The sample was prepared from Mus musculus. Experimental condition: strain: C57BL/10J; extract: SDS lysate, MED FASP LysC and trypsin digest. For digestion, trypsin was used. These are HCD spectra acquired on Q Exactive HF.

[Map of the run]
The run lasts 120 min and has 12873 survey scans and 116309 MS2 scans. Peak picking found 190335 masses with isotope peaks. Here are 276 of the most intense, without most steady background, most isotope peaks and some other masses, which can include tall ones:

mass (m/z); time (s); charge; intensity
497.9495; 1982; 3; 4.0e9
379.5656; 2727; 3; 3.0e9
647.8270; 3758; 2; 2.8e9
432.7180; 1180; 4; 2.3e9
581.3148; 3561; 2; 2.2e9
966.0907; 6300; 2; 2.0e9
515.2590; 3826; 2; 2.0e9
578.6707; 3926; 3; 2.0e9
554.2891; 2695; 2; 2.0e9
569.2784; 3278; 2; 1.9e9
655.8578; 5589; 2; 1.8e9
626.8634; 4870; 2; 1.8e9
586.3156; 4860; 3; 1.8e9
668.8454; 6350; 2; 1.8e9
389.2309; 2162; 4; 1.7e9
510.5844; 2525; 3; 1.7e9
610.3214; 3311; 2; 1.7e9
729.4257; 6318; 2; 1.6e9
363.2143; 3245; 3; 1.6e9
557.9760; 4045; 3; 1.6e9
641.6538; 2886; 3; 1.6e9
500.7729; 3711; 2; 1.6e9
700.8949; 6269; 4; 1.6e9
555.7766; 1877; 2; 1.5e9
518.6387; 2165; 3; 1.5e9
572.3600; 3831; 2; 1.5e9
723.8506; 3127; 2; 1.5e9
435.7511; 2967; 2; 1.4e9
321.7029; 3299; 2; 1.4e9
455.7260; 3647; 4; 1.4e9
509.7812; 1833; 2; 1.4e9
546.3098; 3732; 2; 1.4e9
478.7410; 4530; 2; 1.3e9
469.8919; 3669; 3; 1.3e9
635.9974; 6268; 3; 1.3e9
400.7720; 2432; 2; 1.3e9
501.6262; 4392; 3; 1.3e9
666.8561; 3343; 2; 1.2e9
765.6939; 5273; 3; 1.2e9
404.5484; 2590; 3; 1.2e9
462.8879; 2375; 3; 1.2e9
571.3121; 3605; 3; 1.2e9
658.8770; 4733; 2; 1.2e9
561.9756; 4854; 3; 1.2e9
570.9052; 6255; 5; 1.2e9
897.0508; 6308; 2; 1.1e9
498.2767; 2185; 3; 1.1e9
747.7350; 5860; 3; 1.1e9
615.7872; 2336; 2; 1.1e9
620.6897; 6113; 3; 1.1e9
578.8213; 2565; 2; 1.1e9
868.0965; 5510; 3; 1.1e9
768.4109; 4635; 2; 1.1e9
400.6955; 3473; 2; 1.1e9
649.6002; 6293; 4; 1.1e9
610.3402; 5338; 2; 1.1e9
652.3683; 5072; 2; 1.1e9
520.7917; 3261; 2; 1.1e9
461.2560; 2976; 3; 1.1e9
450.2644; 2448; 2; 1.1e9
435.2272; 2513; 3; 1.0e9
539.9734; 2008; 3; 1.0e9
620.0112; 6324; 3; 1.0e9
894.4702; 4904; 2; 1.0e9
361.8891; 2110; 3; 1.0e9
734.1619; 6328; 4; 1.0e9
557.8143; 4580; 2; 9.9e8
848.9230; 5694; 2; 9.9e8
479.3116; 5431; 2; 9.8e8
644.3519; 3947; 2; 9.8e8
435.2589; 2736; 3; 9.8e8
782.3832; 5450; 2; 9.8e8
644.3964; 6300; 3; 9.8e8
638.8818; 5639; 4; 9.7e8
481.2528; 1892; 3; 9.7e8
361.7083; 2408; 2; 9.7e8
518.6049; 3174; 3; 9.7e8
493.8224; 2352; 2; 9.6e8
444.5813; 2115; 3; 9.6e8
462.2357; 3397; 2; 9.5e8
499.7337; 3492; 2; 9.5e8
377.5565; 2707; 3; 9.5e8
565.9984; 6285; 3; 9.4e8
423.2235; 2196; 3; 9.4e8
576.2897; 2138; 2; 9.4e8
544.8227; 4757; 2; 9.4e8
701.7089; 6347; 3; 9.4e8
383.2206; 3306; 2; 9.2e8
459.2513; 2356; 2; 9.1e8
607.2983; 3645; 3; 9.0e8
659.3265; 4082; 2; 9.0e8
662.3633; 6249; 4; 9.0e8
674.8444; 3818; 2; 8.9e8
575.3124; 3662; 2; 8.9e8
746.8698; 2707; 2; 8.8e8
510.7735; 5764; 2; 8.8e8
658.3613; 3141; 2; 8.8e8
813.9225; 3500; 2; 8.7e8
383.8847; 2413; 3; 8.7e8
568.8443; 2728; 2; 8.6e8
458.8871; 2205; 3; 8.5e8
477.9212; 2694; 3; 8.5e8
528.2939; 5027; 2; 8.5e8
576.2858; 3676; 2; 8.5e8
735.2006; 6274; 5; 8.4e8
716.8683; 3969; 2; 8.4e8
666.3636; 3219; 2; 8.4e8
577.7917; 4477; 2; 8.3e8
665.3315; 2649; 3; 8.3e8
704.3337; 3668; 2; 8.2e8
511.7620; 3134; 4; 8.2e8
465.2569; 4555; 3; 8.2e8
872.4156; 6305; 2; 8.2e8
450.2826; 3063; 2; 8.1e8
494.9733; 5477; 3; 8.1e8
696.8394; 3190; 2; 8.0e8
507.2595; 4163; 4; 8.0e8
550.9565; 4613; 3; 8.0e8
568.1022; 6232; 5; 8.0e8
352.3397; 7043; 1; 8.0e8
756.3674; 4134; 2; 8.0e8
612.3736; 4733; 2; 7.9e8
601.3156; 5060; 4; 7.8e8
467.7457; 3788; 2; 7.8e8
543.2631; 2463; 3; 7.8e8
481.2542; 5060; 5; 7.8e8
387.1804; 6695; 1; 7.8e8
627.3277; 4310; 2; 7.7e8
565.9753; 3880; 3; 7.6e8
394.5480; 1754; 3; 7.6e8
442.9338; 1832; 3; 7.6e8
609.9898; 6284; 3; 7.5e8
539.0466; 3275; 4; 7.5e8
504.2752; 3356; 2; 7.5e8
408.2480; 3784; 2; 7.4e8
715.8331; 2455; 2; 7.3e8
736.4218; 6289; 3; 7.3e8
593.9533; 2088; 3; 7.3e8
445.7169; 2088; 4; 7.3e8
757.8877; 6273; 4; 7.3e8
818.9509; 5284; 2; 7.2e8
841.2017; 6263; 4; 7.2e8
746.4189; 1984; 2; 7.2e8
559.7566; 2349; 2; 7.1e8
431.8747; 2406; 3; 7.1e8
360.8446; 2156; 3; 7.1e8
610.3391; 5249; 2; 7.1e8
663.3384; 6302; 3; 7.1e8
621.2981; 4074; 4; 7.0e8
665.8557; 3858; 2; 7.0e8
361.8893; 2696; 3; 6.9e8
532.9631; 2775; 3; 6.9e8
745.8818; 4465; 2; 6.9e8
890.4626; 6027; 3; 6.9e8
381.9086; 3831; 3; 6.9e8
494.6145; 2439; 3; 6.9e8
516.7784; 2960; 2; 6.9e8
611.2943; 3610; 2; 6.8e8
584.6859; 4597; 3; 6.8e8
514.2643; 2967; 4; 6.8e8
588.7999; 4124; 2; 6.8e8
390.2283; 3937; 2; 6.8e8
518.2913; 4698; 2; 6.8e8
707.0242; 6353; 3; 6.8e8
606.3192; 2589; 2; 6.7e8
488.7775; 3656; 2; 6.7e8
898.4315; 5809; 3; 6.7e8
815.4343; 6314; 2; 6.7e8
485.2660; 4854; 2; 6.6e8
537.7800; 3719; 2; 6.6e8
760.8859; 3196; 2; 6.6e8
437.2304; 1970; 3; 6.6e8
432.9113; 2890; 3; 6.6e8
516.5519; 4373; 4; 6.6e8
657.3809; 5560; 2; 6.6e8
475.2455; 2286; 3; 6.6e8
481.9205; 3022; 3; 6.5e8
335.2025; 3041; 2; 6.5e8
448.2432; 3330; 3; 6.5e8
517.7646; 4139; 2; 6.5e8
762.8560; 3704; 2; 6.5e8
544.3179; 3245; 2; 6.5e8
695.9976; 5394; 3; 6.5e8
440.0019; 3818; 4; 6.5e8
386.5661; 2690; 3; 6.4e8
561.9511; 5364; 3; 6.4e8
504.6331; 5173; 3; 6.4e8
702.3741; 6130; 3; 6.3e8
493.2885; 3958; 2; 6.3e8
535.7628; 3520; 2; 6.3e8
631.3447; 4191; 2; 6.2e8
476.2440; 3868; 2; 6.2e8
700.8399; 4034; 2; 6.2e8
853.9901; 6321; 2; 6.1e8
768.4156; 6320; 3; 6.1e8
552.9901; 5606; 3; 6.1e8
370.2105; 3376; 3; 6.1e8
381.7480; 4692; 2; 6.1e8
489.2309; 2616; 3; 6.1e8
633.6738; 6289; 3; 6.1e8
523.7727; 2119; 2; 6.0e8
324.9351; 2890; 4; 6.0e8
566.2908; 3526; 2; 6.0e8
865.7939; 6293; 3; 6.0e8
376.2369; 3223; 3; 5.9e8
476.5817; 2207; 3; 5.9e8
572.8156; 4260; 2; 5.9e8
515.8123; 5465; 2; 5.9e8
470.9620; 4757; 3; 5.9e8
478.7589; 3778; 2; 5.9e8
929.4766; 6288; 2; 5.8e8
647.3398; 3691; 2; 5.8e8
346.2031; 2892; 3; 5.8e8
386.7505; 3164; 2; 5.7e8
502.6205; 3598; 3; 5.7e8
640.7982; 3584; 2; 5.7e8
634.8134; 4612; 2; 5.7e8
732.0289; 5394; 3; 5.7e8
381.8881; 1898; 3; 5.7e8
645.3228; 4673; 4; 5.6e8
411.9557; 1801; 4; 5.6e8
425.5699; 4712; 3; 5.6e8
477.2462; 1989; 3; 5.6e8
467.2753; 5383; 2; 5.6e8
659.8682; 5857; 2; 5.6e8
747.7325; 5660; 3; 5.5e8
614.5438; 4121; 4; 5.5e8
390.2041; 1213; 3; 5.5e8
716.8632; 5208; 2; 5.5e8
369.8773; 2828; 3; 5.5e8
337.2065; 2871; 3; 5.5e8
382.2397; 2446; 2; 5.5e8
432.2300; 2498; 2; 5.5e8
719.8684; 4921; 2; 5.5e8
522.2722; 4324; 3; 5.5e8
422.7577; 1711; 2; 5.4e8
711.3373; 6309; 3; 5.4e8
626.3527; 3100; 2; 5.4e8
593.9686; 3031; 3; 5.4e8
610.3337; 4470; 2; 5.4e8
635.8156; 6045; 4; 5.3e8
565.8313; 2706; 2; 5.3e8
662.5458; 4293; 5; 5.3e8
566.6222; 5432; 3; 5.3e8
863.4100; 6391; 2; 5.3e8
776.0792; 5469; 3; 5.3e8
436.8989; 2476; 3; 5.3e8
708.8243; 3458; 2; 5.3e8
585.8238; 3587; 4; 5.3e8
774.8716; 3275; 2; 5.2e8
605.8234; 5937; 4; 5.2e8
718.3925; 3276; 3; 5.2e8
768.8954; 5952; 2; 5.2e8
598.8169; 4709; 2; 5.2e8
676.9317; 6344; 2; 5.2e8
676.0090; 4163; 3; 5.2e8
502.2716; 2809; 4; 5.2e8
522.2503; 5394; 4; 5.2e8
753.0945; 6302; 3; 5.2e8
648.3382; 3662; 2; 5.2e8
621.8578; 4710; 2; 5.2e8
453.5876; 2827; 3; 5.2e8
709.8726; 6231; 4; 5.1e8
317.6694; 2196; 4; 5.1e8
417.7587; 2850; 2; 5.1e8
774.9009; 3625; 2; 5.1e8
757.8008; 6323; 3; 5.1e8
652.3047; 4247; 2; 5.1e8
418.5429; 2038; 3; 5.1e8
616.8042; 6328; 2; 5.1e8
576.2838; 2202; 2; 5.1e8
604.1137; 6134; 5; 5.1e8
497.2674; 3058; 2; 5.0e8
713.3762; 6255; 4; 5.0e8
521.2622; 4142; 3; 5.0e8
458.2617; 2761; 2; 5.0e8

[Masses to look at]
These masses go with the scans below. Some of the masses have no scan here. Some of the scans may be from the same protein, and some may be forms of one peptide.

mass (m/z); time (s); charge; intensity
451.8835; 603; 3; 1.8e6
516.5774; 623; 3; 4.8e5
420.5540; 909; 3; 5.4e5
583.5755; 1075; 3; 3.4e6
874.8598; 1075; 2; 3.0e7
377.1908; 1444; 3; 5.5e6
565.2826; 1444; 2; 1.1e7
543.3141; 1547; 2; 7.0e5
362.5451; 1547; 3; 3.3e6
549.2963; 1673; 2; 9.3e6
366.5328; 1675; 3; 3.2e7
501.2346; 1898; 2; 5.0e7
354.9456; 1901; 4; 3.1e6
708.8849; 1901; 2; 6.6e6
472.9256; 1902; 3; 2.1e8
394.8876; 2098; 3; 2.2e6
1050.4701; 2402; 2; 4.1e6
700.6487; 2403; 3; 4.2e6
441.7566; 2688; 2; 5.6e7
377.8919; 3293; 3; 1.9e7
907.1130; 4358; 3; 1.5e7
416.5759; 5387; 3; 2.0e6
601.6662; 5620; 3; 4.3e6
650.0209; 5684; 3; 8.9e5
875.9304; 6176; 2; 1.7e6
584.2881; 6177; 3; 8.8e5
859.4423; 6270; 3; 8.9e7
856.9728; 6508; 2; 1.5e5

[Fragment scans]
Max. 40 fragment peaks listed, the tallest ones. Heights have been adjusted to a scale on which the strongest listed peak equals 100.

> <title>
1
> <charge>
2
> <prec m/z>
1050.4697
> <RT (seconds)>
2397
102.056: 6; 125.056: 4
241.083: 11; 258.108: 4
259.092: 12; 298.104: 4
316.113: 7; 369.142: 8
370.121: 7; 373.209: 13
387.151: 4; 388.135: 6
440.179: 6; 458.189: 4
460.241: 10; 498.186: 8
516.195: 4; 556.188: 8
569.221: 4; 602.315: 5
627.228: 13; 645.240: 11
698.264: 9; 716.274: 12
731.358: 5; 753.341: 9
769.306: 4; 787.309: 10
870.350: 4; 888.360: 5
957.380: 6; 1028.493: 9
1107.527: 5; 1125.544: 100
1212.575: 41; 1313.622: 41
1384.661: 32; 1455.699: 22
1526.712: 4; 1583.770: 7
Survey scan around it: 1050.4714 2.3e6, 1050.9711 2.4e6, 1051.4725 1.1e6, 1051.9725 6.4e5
Proposed sequence: EEEEGAAATSPPAEEAASPEK
Estimated probability: 99%
From: Neurofilament heavy polypeptide (Nefh, P19246)
Peaks accounted for: 102.056 (a(1)), 241.083 (b(2)-H2O), 258.108 (int EGA), 259.092 (b(2)), 298.104 (int EEG-H2O), 316.113 (int EEG), 370.121 (b(3)-H2O), 373.209 (y(3)), 387.151 (int EEGA), 388.135 (b(3)), 460.241 (y(4)), 556.188 (b(5)-H2O), 602.315 (y(6)), 627.228 (b(6)-H2O), 645.240 (b(6)), 698.264 (b(7)-H2O), 716.274 (b(7)), 731.358 (y(7)), 769.306 (b(8)-H2O), 787.309 (b(8)), 870.350 (b(9)-H2O), 888.360 (b(9)), 957.380 (b(10)-H2O), 1028.493 (y(10)), 1107.527 (y(11)-H2O), 1125.544 (y(11)), 1212.575 (y(12)), 1313.622 (y(13)), 1384.661 (y(14)), 1455.699 (y(15)), 1583.770 (y(17))

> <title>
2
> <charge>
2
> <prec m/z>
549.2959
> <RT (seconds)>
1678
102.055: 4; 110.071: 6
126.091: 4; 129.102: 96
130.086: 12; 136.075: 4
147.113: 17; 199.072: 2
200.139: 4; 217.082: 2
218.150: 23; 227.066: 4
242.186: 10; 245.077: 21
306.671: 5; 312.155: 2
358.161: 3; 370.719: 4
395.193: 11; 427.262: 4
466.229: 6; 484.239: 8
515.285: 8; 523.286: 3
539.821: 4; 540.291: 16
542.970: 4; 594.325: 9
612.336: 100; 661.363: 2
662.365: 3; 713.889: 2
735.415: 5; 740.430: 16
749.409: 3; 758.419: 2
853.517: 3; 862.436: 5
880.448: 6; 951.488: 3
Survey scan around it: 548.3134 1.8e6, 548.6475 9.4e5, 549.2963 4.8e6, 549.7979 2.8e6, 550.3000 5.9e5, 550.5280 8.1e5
Proposed sequence: EDIKPPAEAK
Estimated probability: 99%
From: Neurofilament heavy polypeptide (Nefh, P19246)
Peaks accounted for: 102.055 (a(1)), 129.102 (y(1)-H2O), 130.086 (y(1)-NH3), 147.113 (y(1)), 200.139 (y(2)-H2O), 217.082 (a(2)), 218.150 (y(2)), 227.066 (b(2)-H2O), 242.186 (int IK), 245.077 (b(2)), 306.671 (y(6)(2+)), 358.161 (b(3)), 370.719 (y(7)(2+)), 395.193 (int PPAE), 427.262 (y(8)(2+)), 466.229 (int PPAEA), 515.285 (y(5)), 540.291 (prec-H2O(2+)), 594.325 (y(6)-H2O), 612.336 (y(6)), 740.430 (y(7)), 853.517 (y(8)), 862.436 (b(8)-H2O), 880.448 (b(8))

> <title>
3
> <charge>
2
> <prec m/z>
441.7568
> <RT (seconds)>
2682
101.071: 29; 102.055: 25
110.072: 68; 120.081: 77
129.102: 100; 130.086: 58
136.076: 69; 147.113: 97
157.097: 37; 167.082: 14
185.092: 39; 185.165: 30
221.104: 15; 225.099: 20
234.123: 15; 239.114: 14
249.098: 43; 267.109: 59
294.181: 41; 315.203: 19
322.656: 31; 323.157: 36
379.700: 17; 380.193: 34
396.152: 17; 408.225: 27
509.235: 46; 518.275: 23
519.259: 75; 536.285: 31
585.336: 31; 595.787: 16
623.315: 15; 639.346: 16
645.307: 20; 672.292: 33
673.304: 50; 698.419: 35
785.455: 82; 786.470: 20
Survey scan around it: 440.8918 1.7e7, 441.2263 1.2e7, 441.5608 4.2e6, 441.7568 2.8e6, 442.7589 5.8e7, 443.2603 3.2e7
Proposed sequence: PSISTHIK
Estimated probability: 55%
Could also be: PSIHTVTK [45%]
Different peptides fit this precursor.
From: Neurofilament heavy polypeptide (Nefh, P19246), if the peptide is right
Peaks accounted for, taking the likeliest candidate: 110.072 (Imm-H), 129.102 (y(1)-H2O), 130.086 (y(1)-NH3), 147.113 (y(1)), 157.097 (a(2)), 167.082 (b(2)-H2O), 185.092 (b(2)), 585.336 (y(5)), 623.315 (b(6)), 698.419 (y(6)), 785.455 (y(7))

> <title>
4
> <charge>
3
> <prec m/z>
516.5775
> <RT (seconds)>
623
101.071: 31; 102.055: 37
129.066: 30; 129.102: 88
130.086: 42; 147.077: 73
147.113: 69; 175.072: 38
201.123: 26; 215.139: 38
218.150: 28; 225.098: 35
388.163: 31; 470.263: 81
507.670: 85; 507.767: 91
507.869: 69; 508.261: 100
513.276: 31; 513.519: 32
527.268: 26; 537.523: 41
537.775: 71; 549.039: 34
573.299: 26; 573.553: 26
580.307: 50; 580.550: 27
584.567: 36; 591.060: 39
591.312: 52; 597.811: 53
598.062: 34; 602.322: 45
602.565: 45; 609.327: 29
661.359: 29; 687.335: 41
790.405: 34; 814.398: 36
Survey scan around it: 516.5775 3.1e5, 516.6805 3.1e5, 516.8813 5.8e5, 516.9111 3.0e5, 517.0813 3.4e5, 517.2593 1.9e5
Proposed sequence: SSSTDQKESQPPEK
Estimated probability: 85%
From: Neurofilament heavy polypeptide (Nefh, P19246)
Peaks accounted for: 101.071 (Imm-Q), 102.055 (Imm-E), 129.102 (y(1)-H2O), 130.086 (y(1)-NH3), 147.077 (a(2)), 147.113 (y(1)), 175.072 (b(2)), 470.263 (y(4)), 527.268 (y(9)-NH3(2+)), 580.307 (y(5)-H2O), 687.335 (y(12)(2+)), 814.398 (y(7))

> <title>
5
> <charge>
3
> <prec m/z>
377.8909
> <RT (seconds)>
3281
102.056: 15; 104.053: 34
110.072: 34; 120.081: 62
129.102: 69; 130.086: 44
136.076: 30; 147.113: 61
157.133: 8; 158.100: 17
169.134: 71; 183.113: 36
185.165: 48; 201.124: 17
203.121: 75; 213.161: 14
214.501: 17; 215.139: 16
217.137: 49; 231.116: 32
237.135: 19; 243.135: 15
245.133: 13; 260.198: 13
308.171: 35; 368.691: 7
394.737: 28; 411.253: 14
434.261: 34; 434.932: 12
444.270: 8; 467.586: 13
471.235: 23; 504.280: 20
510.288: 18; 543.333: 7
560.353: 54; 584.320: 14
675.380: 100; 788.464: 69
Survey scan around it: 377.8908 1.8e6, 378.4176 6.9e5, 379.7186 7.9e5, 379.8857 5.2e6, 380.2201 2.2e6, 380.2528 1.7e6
Proposed sequence: IMVLDSGRLK
Estimated probability: 99%
From: ATP-binding cassette sub-family C member 4 (Abcc4, E9Q236)
Peaks accounted for: 104.053 (Imm-M), 129.102 (y(1)-H2O), 130.086 (y(1)-NH3), 147.113 (y(1)), 217.137 (a(2)), 245.133 (b(2)), 260.198 (y(2)), 394.737 (y(7)(2+)), 444.270 (y(8)(2+)), 560.353 (y(5)), 675.380 (y(6)), 788.464 (y(7))

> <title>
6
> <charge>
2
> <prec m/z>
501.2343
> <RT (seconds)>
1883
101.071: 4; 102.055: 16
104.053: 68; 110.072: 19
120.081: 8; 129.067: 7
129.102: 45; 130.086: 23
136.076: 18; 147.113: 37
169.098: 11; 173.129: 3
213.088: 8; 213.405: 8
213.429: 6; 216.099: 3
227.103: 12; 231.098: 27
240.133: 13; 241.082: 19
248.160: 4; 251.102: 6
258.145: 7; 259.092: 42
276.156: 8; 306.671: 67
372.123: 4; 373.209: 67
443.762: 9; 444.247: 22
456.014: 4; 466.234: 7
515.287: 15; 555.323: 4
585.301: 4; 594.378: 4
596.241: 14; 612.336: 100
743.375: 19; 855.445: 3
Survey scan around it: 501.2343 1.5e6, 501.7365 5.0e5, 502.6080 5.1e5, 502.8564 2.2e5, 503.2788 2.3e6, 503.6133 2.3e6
Proposed sequence: EEMPAAPEK
Estimated probability: 99%
From: Neurofilament heavy polypeptide (Nefh, P19246)
Peaks accounted for: 102.055 (a(1)), 104.053 (Imm-M), 129.102 (y(1)-H2O), 130.086 (y(1)-NH3), 147.113 (y(1)), 169.098 (int PA), 227.103 (int PE), 231.098 (a(2)), 240.133 (int PAA), 241.082 (b(2)-H2O), 258.145 (y(5)(2+)), 259.092 (b(2)), 276.156 (y(2)), 306.671 (y(6)(2+)), 372.123 (b(3)-H2O), 373.209 (y(3)), 444.247 (y(4)), 466.234 (int PAAPE), 515.287 (y(5)), 612.336 (y(6)), 743.375 (y(7))

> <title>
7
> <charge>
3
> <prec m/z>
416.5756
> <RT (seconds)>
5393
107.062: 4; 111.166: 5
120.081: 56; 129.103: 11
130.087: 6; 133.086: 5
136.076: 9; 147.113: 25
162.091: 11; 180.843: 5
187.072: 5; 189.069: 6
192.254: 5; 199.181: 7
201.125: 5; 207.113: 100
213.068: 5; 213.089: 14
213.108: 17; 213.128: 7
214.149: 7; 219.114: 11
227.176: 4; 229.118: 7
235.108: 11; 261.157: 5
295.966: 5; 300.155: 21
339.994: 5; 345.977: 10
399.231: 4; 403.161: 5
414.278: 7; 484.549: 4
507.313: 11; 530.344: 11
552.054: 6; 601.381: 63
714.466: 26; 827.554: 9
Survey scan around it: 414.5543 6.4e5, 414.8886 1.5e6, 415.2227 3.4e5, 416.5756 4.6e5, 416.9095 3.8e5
Proposed sequence: SFADLIANLRK
Estimated probability: 99%
From: ATP-binding cassette sub-family C member 4 (Abcc4, E9Q236)
Peaks accounted for: 120.081 (Imm-F), 129.103 (y(1)-H2O), 130.087 (y(1)-NH3), 147.113 (y(1)), 187.072 (int AD), 199.181 (int LI-CO), 201.125 (int DL-CO), 207.113 (a(2)), 219.114 (int FA), 227.176 (int LI), 229.118 (int DL), 235.108 (b(2)), 300.155 (int ADL), 403.161 (b(4)-H2O), 414.278 (y(7)(2+)), 507.313 (y(9)(2+)), 530.344 (y(4)), 601.381 (y(5)), 714.466 (y(6)), 827.554 (y(7))

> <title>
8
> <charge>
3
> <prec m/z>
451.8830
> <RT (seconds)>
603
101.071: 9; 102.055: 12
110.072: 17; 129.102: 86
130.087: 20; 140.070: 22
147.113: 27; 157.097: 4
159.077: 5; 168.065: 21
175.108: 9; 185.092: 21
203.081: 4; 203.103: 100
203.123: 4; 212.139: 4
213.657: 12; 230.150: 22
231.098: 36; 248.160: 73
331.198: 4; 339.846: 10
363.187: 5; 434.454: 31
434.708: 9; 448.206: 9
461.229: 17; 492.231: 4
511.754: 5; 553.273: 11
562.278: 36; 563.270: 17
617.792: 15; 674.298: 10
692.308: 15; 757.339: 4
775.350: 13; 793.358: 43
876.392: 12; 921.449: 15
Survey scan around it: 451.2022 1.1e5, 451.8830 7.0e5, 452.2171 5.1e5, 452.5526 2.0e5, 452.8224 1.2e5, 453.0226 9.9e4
Proposed sequence: TETTKTEAEDTK
Estimated probability: 99%
From: Neurofilament heavy polypeptide (Nefh, P19246)
Peaks accounted for: 102.055 (Imm-E), 129.102 (y(1)-H2O), 130.087 (y(1)-NH3), 147.113 (y(1)), 203.103 (a(2)), 230.150 (y(2)-H2O), 231.098 (b(2)), 248.160 (y(2)), 331.198 (int TTK), 363.187 (y(3)), 461.229 (y(8)(2+)), 492.231 (y(4)), 511.754 (y(9)(2+)), 553.273 (y(10)-H2O(2+)), 562.278 (y(10)(2+)), 563.270 (y(5)), 617.792 (y(11)-H2O(2+)), 674.298 (y(6)-H2O), 692.308 (y(6)), 775.350 (y(7)-H2O), 793.358 (y(7)), 921.449 (y(8))

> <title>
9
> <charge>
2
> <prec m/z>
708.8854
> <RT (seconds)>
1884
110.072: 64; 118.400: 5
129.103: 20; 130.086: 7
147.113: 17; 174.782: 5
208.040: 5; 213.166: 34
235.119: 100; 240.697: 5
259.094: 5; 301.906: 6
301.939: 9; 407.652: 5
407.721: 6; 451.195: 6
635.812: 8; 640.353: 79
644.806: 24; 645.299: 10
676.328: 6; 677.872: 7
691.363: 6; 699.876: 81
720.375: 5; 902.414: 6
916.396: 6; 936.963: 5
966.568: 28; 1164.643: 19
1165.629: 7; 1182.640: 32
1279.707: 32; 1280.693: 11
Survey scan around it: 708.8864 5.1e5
Proposed sequence: HPTDIRPPEQVK
Estimated probability: 90%
From: Neurofilament heavy polypeptide (Nefh, P19246)
Peaks accounted for: 110.072 (Imm-H), 129.103 (y(1)-H2O), 130.086 (y(1)-NH3), 147.113 (y(1)), 235.119 (b(2)), 451.195 (b(4)), 640.353 (y(11)(2+)), 699.876 (prec-H2O(2+)), 720.375 (b(6)), 966.568 (y(8)), 1164.643 (y(10)-H2O), 1165.629 (y(10)-NH3), 1182.640 (y(10)), 1279.707 (y(11))

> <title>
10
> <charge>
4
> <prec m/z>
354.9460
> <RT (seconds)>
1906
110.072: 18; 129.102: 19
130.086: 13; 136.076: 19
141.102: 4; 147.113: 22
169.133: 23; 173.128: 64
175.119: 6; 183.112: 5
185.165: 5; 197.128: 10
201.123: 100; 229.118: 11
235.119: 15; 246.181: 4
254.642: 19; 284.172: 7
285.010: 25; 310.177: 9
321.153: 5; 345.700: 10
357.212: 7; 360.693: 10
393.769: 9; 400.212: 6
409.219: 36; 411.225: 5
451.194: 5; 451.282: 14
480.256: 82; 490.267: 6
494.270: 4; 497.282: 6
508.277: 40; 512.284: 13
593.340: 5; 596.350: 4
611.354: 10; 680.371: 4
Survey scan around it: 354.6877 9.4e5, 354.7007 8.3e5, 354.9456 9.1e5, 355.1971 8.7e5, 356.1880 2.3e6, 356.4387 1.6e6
The same neutral mass as scan 9, in a different charge state and at about the same time. The peaks in common include scan 9's b(2), b(4) and y(1).
Proposed sequence: HPTDIRPPEQVK
Estimated probability: 99%
From: Neurofilament heavy polypeptide (Nefh, P19246)
Peaks accounted for: 110.072 (Imm-H), 129.102 (y(1)-H2O), 130.086 (y(1)-NH3), 147.113 (y(1)), 235.119 (b(2)), 246.181 (y(2)), 357.212 (y(3)-NH3), 360.693 (b(6)(2+)), 400.212 (b(7)-H2O(2+)), 409.219 (b(7)(2+)), 451.194 (b(4)), 480.256 (int RPPE), 680.371 (int PTDIRP)

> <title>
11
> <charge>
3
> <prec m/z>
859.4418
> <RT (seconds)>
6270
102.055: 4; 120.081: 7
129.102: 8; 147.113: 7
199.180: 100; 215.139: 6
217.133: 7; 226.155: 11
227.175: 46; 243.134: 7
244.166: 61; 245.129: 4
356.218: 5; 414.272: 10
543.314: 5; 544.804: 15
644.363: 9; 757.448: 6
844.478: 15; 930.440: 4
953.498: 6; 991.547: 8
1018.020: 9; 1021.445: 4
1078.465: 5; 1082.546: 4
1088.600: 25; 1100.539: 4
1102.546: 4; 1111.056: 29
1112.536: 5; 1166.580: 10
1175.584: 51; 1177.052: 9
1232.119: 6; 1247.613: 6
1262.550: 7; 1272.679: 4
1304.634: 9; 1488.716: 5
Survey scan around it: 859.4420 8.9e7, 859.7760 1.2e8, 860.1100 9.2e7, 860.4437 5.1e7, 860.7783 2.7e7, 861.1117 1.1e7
Proposed sequence: LLEGEECRIGFGPSPFSLTEGLPK
Estimated probability: 99%
From: Neurofilament heavy polypeptide (Nefh, P19246)
Peaks accounted for: 102.055 (Imm-E), 120.081 (Imm-F), 129.102 (y(1)-H2O), 147.113 (y(1)), 199.180 (a(2)), 215.139 (int LT), 217.133 (int PF-CO), 226.155 (y(2)-H2O), 227.175 (b(2)), 243.134 (int LE), 244.166 (y(2)), 245.129 (int PF), 356.218 (b(3)), 414.272 (y(4)), 543.314 (y(5)), 544.804 (y(10)(2+)), 644.363 (y(6)), 757.448 (y(7)), 844.478 (y(8)), 930.440 (b(8)), 953.498 (y(18)(2+)), 991.547 (y(9)), 1018.020 (y(19)(2+)), 1082.546 (y(20)(2+)), 1088.600 (y(10)), 1100.539 (b(10)), 1102.546 (y(21)-NH3(2+)), 1111.056 (y(21)(2+)), 1175.584 (y(22)(2+)), 1232.119 (y(23)(2+)), 1247.613 (b(11)), 1272.679 (y(12)), 1304.634 (b(12)), 1488.716 (b(14))

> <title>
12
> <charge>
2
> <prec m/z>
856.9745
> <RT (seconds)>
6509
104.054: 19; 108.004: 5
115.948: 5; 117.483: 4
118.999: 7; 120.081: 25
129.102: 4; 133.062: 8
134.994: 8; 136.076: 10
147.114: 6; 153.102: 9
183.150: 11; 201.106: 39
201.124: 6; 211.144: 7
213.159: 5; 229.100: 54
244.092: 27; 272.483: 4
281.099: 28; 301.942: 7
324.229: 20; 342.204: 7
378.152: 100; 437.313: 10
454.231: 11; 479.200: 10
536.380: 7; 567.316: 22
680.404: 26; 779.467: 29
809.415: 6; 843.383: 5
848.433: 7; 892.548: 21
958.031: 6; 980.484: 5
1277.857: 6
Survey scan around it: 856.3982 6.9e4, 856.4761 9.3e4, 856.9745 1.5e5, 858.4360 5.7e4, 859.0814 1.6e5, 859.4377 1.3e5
Proposed sequence: unknown

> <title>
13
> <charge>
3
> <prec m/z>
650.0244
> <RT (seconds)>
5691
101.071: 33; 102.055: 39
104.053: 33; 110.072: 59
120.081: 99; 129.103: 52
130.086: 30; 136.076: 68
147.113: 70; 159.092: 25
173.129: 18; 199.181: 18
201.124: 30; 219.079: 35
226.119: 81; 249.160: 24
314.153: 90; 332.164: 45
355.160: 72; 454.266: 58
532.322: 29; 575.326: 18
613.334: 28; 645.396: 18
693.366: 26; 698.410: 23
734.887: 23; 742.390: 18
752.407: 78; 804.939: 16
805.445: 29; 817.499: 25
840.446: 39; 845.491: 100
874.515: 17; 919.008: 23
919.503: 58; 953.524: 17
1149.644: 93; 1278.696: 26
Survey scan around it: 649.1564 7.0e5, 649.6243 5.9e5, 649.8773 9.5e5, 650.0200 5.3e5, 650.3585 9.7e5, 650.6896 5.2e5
Proposed sequence: MSIIPQEPVLFTGTMRK
Estimated probability: 90%
From: ATP-binding cassette sub-family C member 4 (Abcc4, E9Q236)
Peaks accounted for: 101.071 (Imm-Q), 102.055 (Imm-E), 104.053 (Imm-M), 120.081 (Imm-F), 129.103 (y(1)-H2O), 130.086 (y(1)-NH3), 147.113 (y(1)), 173.129 (int SI-CO), 201.124 (int SI), 219.079 (b(2)), 226.119 (int PQ), 314.153 (b(3)-H2O), 332.164 (b(3)), 355.160 (int PQE), 575.326 (y(10)(2+)), 693.366 (y(6)), 752.407 (y(13)(2+)), 840.446 (y(7)), 953.524 (y(8)), 1149.644 (y(10)), 1278.696 (y(11))

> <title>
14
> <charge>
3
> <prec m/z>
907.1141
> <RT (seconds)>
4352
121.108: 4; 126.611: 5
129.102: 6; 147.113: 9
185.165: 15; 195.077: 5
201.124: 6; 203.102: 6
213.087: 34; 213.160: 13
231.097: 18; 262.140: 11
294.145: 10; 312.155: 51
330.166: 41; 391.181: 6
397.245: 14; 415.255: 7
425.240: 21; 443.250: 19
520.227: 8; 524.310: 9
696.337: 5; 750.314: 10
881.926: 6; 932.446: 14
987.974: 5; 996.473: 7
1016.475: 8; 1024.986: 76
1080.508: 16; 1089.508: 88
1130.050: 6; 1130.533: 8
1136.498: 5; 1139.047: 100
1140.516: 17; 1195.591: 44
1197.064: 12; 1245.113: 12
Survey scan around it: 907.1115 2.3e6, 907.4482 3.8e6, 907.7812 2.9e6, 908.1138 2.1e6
Proposed sequence: ETVIVEGQTEEIRVTEGVTEEEDK
Estimated probability: 99%
From: Neurofilament heavy polypeptide (Nefh, P19246)
Peaks accounted for: 129.102 (y(1)-H2O), 147.113 (y(1)), 185.165 (int VI-CO), 201.124 (int TV), 203.102 (a(2)), 213.087 (b(2)-H2O), 213.160 (int VI), 231.097 (b(2)), 262.140 (y(2)), 312.155 (b(3)-H2O), 330.166 (b(3)), 391.181 (y(3)), 415.255 (a(4)), 425.240 (b(4)-H2O), 443.250 (b(4)), 520.227 (y(4)), 524.310 (b(5)-H2O), 696.337 (y(12)(2+)), 750.314 (y(6)), 881.926 (y(15)(2+)), 932.446 (y(16)(2+)), 996.473 (y(17)(2+)), 1016.475 (y(18)-NH3(2+)), 1024.986 (y(18)(2+)), 1080.508 (y(19)-H2O(2+)), 1089.508 (y(19)(2+)), 1130.533 (y(20)-NH3(2+)), 1136.498 (y(10)), 1139.047 (y(20)(2+)), 1195.591 (y(21)(2+)), 1245.113 (y(22)(2+))

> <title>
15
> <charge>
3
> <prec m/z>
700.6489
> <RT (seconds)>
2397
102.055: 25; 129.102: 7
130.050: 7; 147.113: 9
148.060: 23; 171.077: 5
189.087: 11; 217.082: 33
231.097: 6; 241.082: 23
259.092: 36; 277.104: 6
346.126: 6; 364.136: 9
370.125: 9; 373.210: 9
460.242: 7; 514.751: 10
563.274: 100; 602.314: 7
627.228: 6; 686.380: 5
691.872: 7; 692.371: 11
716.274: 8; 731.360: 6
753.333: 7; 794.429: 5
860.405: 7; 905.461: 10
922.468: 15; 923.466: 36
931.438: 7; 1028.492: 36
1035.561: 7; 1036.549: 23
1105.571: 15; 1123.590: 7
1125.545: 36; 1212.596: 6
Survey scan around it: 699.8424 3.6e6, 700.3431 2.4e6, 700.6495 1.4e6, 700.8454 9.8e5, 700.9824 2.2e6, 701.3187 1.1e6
The same neutral mass as scan 1, at another charge and at about the same time. The peaks in common include scan 1's b(2), b(7), y(3), y(4), y(6), y(7), y(10) and y(11).
Proposed sequence: EEEEGAAATSPPAEEAASPEK
Estimated probability: 99%
From: Neurofilament heavy polypeptide (Nefh, P19246)
Peaks accounted for: 102.055 (a(1)), 129.102 (y(1)-H2O), 147.113 (y(1)), 171.077 (int TS-H2O), 189.087 (int TS), 231.097 (a(2)), 241.082 (b(2)-H2O), 259.092 (b(2)), 370.125 (b(3)-H2O), 373.210 (y(3)), 460.242 (y(4)), 514.751 (y(10)(2+)), 563.274 (y(11)(2+)), 602.314 (y(6)), 627.228 (b(6)-H2O), 716.274 (b(7)), 731.360 (y(7)), 860.405 (y(8)), 931.438 (y(9)), 1028.492 (y(10)), 1125.545 (y(11))

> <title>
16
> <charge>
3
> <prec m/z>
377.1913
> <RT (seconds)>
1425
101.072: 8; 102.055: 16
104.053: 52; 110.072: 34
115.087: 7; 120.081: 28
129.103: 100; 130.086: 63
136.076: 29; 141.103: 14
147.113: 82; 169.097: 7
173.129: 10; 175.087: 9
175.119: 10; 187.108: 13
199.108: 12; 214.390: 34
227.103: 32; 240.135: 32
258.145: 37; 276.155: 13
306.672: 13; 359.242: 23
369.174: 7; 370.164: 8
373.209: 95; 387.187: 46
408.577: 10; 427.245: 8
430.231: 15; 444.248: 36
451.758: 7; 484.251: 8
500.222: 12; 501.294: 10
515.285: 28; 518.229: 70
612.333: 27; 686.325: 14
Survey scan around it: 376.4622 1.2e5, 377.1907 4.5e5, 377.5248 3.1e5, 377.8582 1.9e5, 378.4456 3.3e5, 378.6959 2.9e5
Compared with scan 6, this peptide measures about 128.10 Da heavier. Recurring here: scan 6's y(1), y(2), y(3), y(4), y(5), y(6) and y(6)(2+). Shifted by that mass: that scan's b(2) to 387.187 (b(3) here).
Proposed sequence: KEEMPAAPEK
Estimated probability: 99%
From: Neurofilament heavy polypeptide (Nefh, P19246)
Peaks accounted for: 102.055 (Imm-E), 104.053 (Imm-M), 129.103 (y(1)-H2O), 130.086 (y(1)-NH3), 141.103 (int PA-CO), 147.113 (y(1)), 169.097 (int PA), 187.108 (y(3)(2+)), 199.108 (int PE-CO), 227.103 (int PE), 240.135 (b(2)-H2O), 258.145 (b(2)), 276.155 (y(2)), 306.672 (y(6)(2+)), 369.174 (b(3)-H2O), 370.164 (b(3)-NH3), 373.209 (y(3)), 387.187 (b(3)), 444.248 (y(4)), 500.222 (b(4)-H2O), 515.285 (y(5)), 518.229 (b(4)), 612.333 (y(6)), 686.325 (b(6))

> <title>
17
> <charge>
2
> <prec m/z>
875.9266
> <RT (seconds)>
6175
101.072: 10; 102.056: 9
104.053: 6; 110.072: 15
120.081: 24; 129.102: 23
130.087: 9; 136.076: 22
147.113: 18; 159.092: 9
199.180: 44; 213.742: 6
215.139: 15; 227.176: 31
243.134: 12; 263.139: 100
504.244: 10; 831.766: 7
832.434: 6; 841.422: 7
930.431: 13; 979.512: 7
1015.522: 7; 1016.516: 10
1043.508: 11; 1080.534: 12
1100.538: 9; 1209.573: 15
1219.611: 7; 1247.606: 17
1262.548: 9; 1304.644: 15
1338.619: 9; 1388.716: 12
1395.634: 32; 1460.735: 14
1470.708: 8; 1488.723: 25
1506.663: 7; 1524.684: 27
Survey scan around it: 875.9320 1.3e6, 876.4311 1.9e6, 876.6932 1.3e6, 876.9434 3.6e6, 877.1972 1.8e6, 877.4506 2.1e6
Against scan 11, this peptide measures about 825.46 Da lighter. Shared peaks include that scan's b(2), b(8), b(10), b(11), b(12) and b(14). Shifted by that mass: scan 11's y(10) to 263.139 (y(2) here).
Proposed sequence: LLEGEECRIGFGPSPF
Estimated probability: 99%
From: Neurofilament heavy polypeptide (Nefh, P19246)
Peaks accounted for: 102.056 (Imm-E), 120.081 (Imm-F), 199.180 (a(2)), 215.139 (int LE-CO), 227.176 (b(2)), 243.134 (int LE), 263.139 (y(2)), 504.244 (y(5)), 930.431 (b(8)), 1015.522 (a(9)), 1043.508 (b(9)), 1080.534 (y(10)), 1100.538 (b(10)), 1209.573 (y(11)), 1219.611 (a(11)), 1247.606 (b(11)), 1304.644 (b(12)), 1338.619 (y(12)), 1395.634 (y(13)), 1470.708 (b(14)-H2O), 1488.723 (b(14)), 1506.663 (y(14)-H2O), 1524.684 (y(14))

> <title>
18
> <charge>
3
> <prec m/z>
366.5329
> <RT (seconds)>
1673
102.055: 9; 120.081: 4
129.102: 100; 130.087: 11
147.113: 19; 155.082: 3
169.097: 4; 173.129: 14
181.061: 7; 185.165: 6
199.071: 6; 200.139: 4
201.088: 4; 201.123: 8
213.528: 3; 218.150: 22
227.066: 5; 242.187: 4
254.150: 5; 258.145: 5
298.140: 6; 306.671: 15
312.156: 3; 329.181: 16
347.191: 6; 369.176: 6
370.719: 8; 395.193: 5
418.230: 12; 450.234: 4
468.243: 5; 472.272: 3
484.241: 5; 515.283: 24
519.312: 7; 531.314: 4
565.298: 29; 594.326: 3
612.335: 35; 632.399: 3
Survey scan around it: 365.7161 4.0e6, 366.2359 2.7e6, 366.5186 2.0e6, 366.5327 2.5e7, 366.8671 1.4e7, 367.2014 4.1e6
The same neutral mass as scan 2, at another charge and at about the same time. The peaks in common include scan 2's y(1), y(2), y(5), y(6), y(6)(2+) and y(7)(2+).
Proposed sequence: EDIKPPAEAK
Estimated probability: 99%
From: Neurofilament heavy polypeptide (Nefh, P19246)
Peaks accounted for: 102.055 (a(1)), 129.102 (y(1)-H2O), 130.087 (y(1)-NH3), 147.113 (y(1)), 169.097 (int PA), 200.139 (y(2)-H2O), 201.088 (int AE), 201.123 (y(2)-NH3), 218.150 (y(2)), 227.066 (b(2)-H2O), 242.187 (int IK), 258.145 (y(5)(2+)), 298.140 (int PAE), 306.671 (y(6)(2+)), 329.181 (y(3)-H2O), 347.191 (y(3)), 369.176 (int PAEA), 370.719 (y(7)(2+)), 395.193 (int PPAE), 418.230 (y(4)), 468.243 (b(4)-H2O), 515.283 (y(5)), 565.298 (b(5)-H2O), 594.326 (y(6)-H2O), 612.335 (y(6))

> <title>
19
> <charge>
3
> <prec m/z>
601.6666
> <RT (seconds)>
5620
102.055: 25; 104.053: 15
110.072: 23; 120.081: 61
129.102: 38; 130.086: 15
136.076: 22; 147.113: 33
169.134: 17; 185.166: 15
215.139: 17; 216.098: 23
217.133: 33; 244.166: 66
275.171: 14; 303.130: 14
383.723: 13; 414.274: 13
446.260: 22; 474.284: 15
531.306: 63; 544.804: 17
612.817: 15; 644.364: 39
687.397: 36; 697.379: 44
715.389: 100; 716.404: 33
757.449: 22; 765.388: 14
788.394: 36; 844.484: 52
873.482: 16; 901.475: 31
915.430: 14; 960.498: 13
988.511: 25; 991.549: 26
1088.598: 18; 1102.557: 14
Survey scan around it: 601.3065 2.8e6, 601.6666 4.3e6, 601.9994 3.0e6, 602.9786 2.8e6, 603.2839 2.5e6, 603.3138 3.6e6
Compared with scan 11, the neutral mass is about 773.33 Da lighter. Recurring here: that scan's y(2), y(4), y(6), y(7), y(8), y(9), y(10) and y(10)(2+). Shifted by that mass: scan 11's b(11) to 474.284 (b(4) here), b(12) to 531.306 (b(5) here), b(14) to 715.389 (b(7) here).
Proposed sequence: RIGFGPSPFSLTEGLPK
Estimated probability: 99%
From: Neurofilament heavy polypeptide (Nefh, P19246)
Peaks accounted for: 102.055 (Imm-E), 120.081 (Imm-F), 129.102 (y(1)-H2O), 130.086 (y(1)-NH3), 147.113 (y(1)), 215.139 (int LT), 244.166 (y(2)), 414.274 (y(4)), 474.284 (b(4)), 531.306 (b(5)), 544.804 (y(10)(2+)), 644.364 (y(6)), 687.397 (a(7)), 697.379 (b(7)-H2O), 715.389 (b(7)), 757.449 (y(7)), 844.484 (y(8)), 991.549 (y(9)), 1088.598 (y(10))

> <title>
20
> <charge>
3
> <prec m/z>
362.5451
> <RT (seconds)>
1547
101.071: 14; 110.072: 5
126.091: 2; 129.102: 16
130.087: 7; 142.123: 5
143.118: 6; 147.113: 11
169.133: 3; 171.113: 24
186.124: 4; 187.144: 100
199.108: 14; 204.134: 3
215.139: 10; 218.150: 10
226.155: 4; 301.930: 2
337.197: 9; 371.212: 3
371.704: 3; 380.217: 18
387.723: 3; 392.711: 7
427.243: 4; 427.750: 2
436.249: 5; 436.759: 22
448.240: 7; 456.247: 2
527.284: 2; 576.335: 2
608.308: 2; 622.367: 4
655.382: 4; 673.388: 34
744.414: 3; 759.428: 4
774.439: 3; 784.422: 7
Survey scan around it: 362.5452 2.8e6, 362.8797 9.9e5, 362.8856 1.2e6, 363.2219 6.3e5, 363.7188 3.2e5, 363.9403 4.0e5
Proposed sequence: TLPTPKTEAK
Estimated probability: 99%
From: Neurofilament heavy polypeptide (Nefh, P19246)
Peaks accounted for: 129.102 (y(1)-H2O), 130.087 (y(1)-NH3), 147.113 (y(1)), 171.113 (int PT-CO), 187.144 (a(2)), 199.108 (int PT), 215.139 (b(2)), 218.150 (y(2)), 226.155 (int PK), 337.197 (y(6)(2+)), 387.723 (y(7)(2+)), 427.243 (y(8)-H2O(2+)), 436.249 (y(8)(2+)), 448.240 (y(4)), 456.247 (int PKTE), 527.284 (int PKTEA), 576.335 (y(5)), 655.382 (y(6)-H2O), 673.388 (y(6)), 774.439 (y(7))

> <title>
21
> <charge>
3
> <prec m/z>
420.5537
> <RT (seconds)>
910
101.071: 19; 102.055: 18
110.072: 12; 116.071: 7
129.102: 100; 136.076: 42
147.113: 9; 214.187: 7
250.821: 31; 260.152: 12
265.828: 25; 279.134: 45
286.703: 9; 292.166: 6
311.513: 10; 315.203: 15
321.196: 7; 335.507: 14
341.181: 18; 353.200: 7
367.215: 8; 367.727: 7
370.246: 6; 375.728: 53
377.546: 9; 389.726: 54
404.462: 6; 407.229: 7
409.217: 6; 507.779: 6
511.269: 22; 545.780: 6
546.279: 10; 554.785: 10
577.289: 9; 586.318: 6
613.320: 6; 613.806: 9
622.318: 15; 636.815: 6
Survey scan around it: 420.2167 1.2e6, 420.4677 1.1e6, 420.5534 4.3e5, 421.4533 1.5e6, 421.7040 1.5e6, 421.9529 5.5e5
Proposed sequence: KAVASEEETPAK
Estimated probability: 90%
From: Neurofilament heavy polypeptide (Nefh, P19246)
Peaks accounted for: 102.055 (Imm-E), 129.102 (y(1)-H2O), 147.113 (y(1)), 315.203 (y(3)), 370.246 (b(4)), 586.318 (b(6))

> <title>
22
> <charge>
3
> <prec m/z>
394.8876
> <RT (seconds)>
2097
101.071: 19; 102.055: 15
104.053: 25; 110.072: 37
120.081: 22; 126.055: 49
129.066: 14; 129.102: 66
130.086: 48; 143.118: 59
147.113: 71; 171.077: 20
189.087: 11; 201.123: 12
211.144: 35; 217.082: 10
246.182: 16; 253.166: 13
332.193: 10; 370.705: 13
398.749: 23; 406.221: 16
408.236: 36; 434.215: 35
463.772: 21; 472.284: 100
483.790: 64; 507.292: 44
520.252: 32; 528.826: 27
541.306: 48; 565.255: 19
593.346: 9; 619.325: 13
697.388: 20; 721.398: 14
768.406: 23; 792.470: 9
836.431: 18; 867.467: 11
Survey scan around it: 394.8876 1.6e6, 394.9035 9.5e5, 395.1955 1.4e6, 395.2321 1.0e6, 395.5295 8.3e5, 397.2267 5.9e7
Relative to scan 10, this peptide measures about 234.11 Da lighter. Shared peaks include that scan's y(1) and y(2). Moved by the same mass: that scan's b(4) to 217.082 (b(2) here).
Proposed sequence: TDIRPPEQVK
Estimated probability: 99%
From: Neurofilament heavy polypeptide (Nefh, P19246)
Peaks accounted for: 101.071 (Imm-Q), 102.055 (Imm-E), 129.102 (y(1)-H2O), 130.086 (y(1)-NH3), 147.113 (y(1)), 189.087 (a(2)), 217.082 (b(2)), 246.182 (y(2)), 483.790 (y(8)(2+)), 541.306 (y(9)(2+)), 697.388 (y(6))

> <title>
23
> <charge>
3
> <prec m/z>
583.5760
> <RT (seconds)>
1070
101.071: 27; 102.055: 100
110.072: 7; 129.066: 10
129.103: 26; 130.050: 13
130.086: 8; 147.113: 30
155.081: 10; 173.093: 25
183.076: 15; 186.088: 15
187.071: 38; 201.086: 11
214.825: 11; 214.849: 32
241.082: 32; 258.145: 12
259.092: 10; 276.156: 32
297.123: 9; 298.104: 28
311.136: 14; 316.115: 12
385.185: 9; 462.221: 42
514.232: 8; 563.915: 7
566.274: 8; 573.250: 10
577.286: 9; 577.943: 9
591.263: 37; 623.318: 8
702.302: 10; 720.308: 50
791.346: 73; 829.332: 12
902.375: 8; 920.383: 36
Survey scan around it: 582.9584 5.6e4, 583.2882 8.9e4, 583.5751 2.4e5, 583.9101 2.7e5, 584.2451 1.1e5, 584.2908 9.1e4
Proposed sequence: EAQGQEGEEAEEGEEK
Estimated probability: 99%
From: Neurofilament heavy polypeptide (Nefh, P19246)
Peaks accounted for: 101.071 (Imm-Q), 102.055 (a(1)), 129.103 (y(1)-H2O), 130.086 (y(1)-NH3), 147.113 (y(1)), 173.093 (a(2)), 183.076 (b(2)-H2O), 186.088 (int QG), 187.071 (int EG), 201.086 (b(2)), 241.082 (int EE-H2O), 258.145 (y(2)-H2O), 259.092 (int EE), 276.156 (y(2)), 298.104 (int EGE-H2O), 311.136 (b(3)-H2O), 316.115 (int EGE), 385.185 (int AQGQ), 462.221 (y(4)), 514.232 (b(5)), 573.250 (y(5)-H2O), 591.263 (y(5)), 702.302 (y(6)-H2O), 720.308 (y(6)), 791.346 (y(7)), 829.332 (b(8)), 902.375 (y(8)-H2O), 920.383 (y(8))

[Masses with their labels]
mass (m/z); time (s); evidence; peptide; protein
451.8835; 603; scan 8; TETTKTEAEDTK; Nefh
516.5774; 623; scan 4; SSSTDQKESQPPEK; Nefh
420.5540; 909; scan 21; KAVASEEETPAK; Nefh
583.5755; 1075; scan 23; EAQGQEGEEAEEGEEK; Nefh
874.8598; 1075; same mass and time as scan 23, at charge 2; EAQGQEGEEAEEGEEK; Nefh
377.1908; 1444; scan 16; KEEMPAAPEK; Nefh
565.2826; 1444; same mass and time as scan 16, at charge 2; KEEMPAAPEK; Nefh
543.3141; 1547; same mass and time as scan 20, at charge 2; TLPTPKTEAK; Nefh
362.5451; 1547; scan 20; TLPTPKTEAK; Nefh
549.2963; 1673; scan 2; EDIKPPAEAK; Nefh
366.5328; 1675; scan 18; EDIKPPAEAK; Nefh
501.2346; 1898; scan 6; EEMPAAPEK; Nefh
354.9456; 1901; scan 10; HPTDIRPPEQVK; Nefh
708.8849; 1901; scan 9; HPTDIRPPEQVK; Nefh
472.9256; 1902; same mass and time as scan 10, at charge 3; HPTDIRPPEQVK; Nefh
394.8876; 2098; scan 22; TDIRPPEQVK; Nefh
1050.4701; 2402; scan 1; EEEEGAAATSPPAEEAASPEK; Nefh
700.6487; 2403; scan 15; EEEEGAAATSPPAEEAASPEK; Nefh
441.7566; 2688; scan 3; PSISTHIK (uncertain); Nefh, if the peptide is right
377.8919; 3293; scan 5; IMVLDSGRLK; Abcc4
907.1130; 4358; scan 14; ETVIVEGQTEEIRVTEGVTEEEDK; Nefh
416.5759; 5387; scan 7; SFADLIANLRK; Abcc4
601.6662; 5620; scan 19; RIGFGPSPFSLTEGLPK; Nefh
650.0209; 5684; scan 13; MSIIPQEPVLFTGTMRK; Abcc4
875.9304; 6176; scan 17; LLEGEECRIGFGPSPF; Nefh
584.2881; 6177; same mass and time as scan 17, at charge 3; LLEGEECRIGFGPSPF; Nefh
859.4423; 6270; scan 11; LLEGEECRIGFGPSPFSLTEGLPK; Nefh
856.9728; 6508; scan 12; unlabelled; -

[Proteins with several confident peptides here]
- Scans 1, 2, 4, 6, 8, 9, 10, 11, 14, 15, 16, 17, 18, 19, 20, 21, 22 and 23: 15 peptides of Neurofilament heavy polypeptide (Nefh, P19246). These scans cover residues 403-426, 451-511, 799-808, 847-858, 908-917, 961-972, 985-996, 1011-1020 and 1066-1079 of its 1090 residues. Scan 3 may belong here too.
- Scans 5, 7 and 13: 3 peptides of ATP-binding cassette sub-family C member 4 (Abcc4, E9Q236). These scans cover residues 294-304, 1117-1133 and 1244-1253 of its 1325 residues.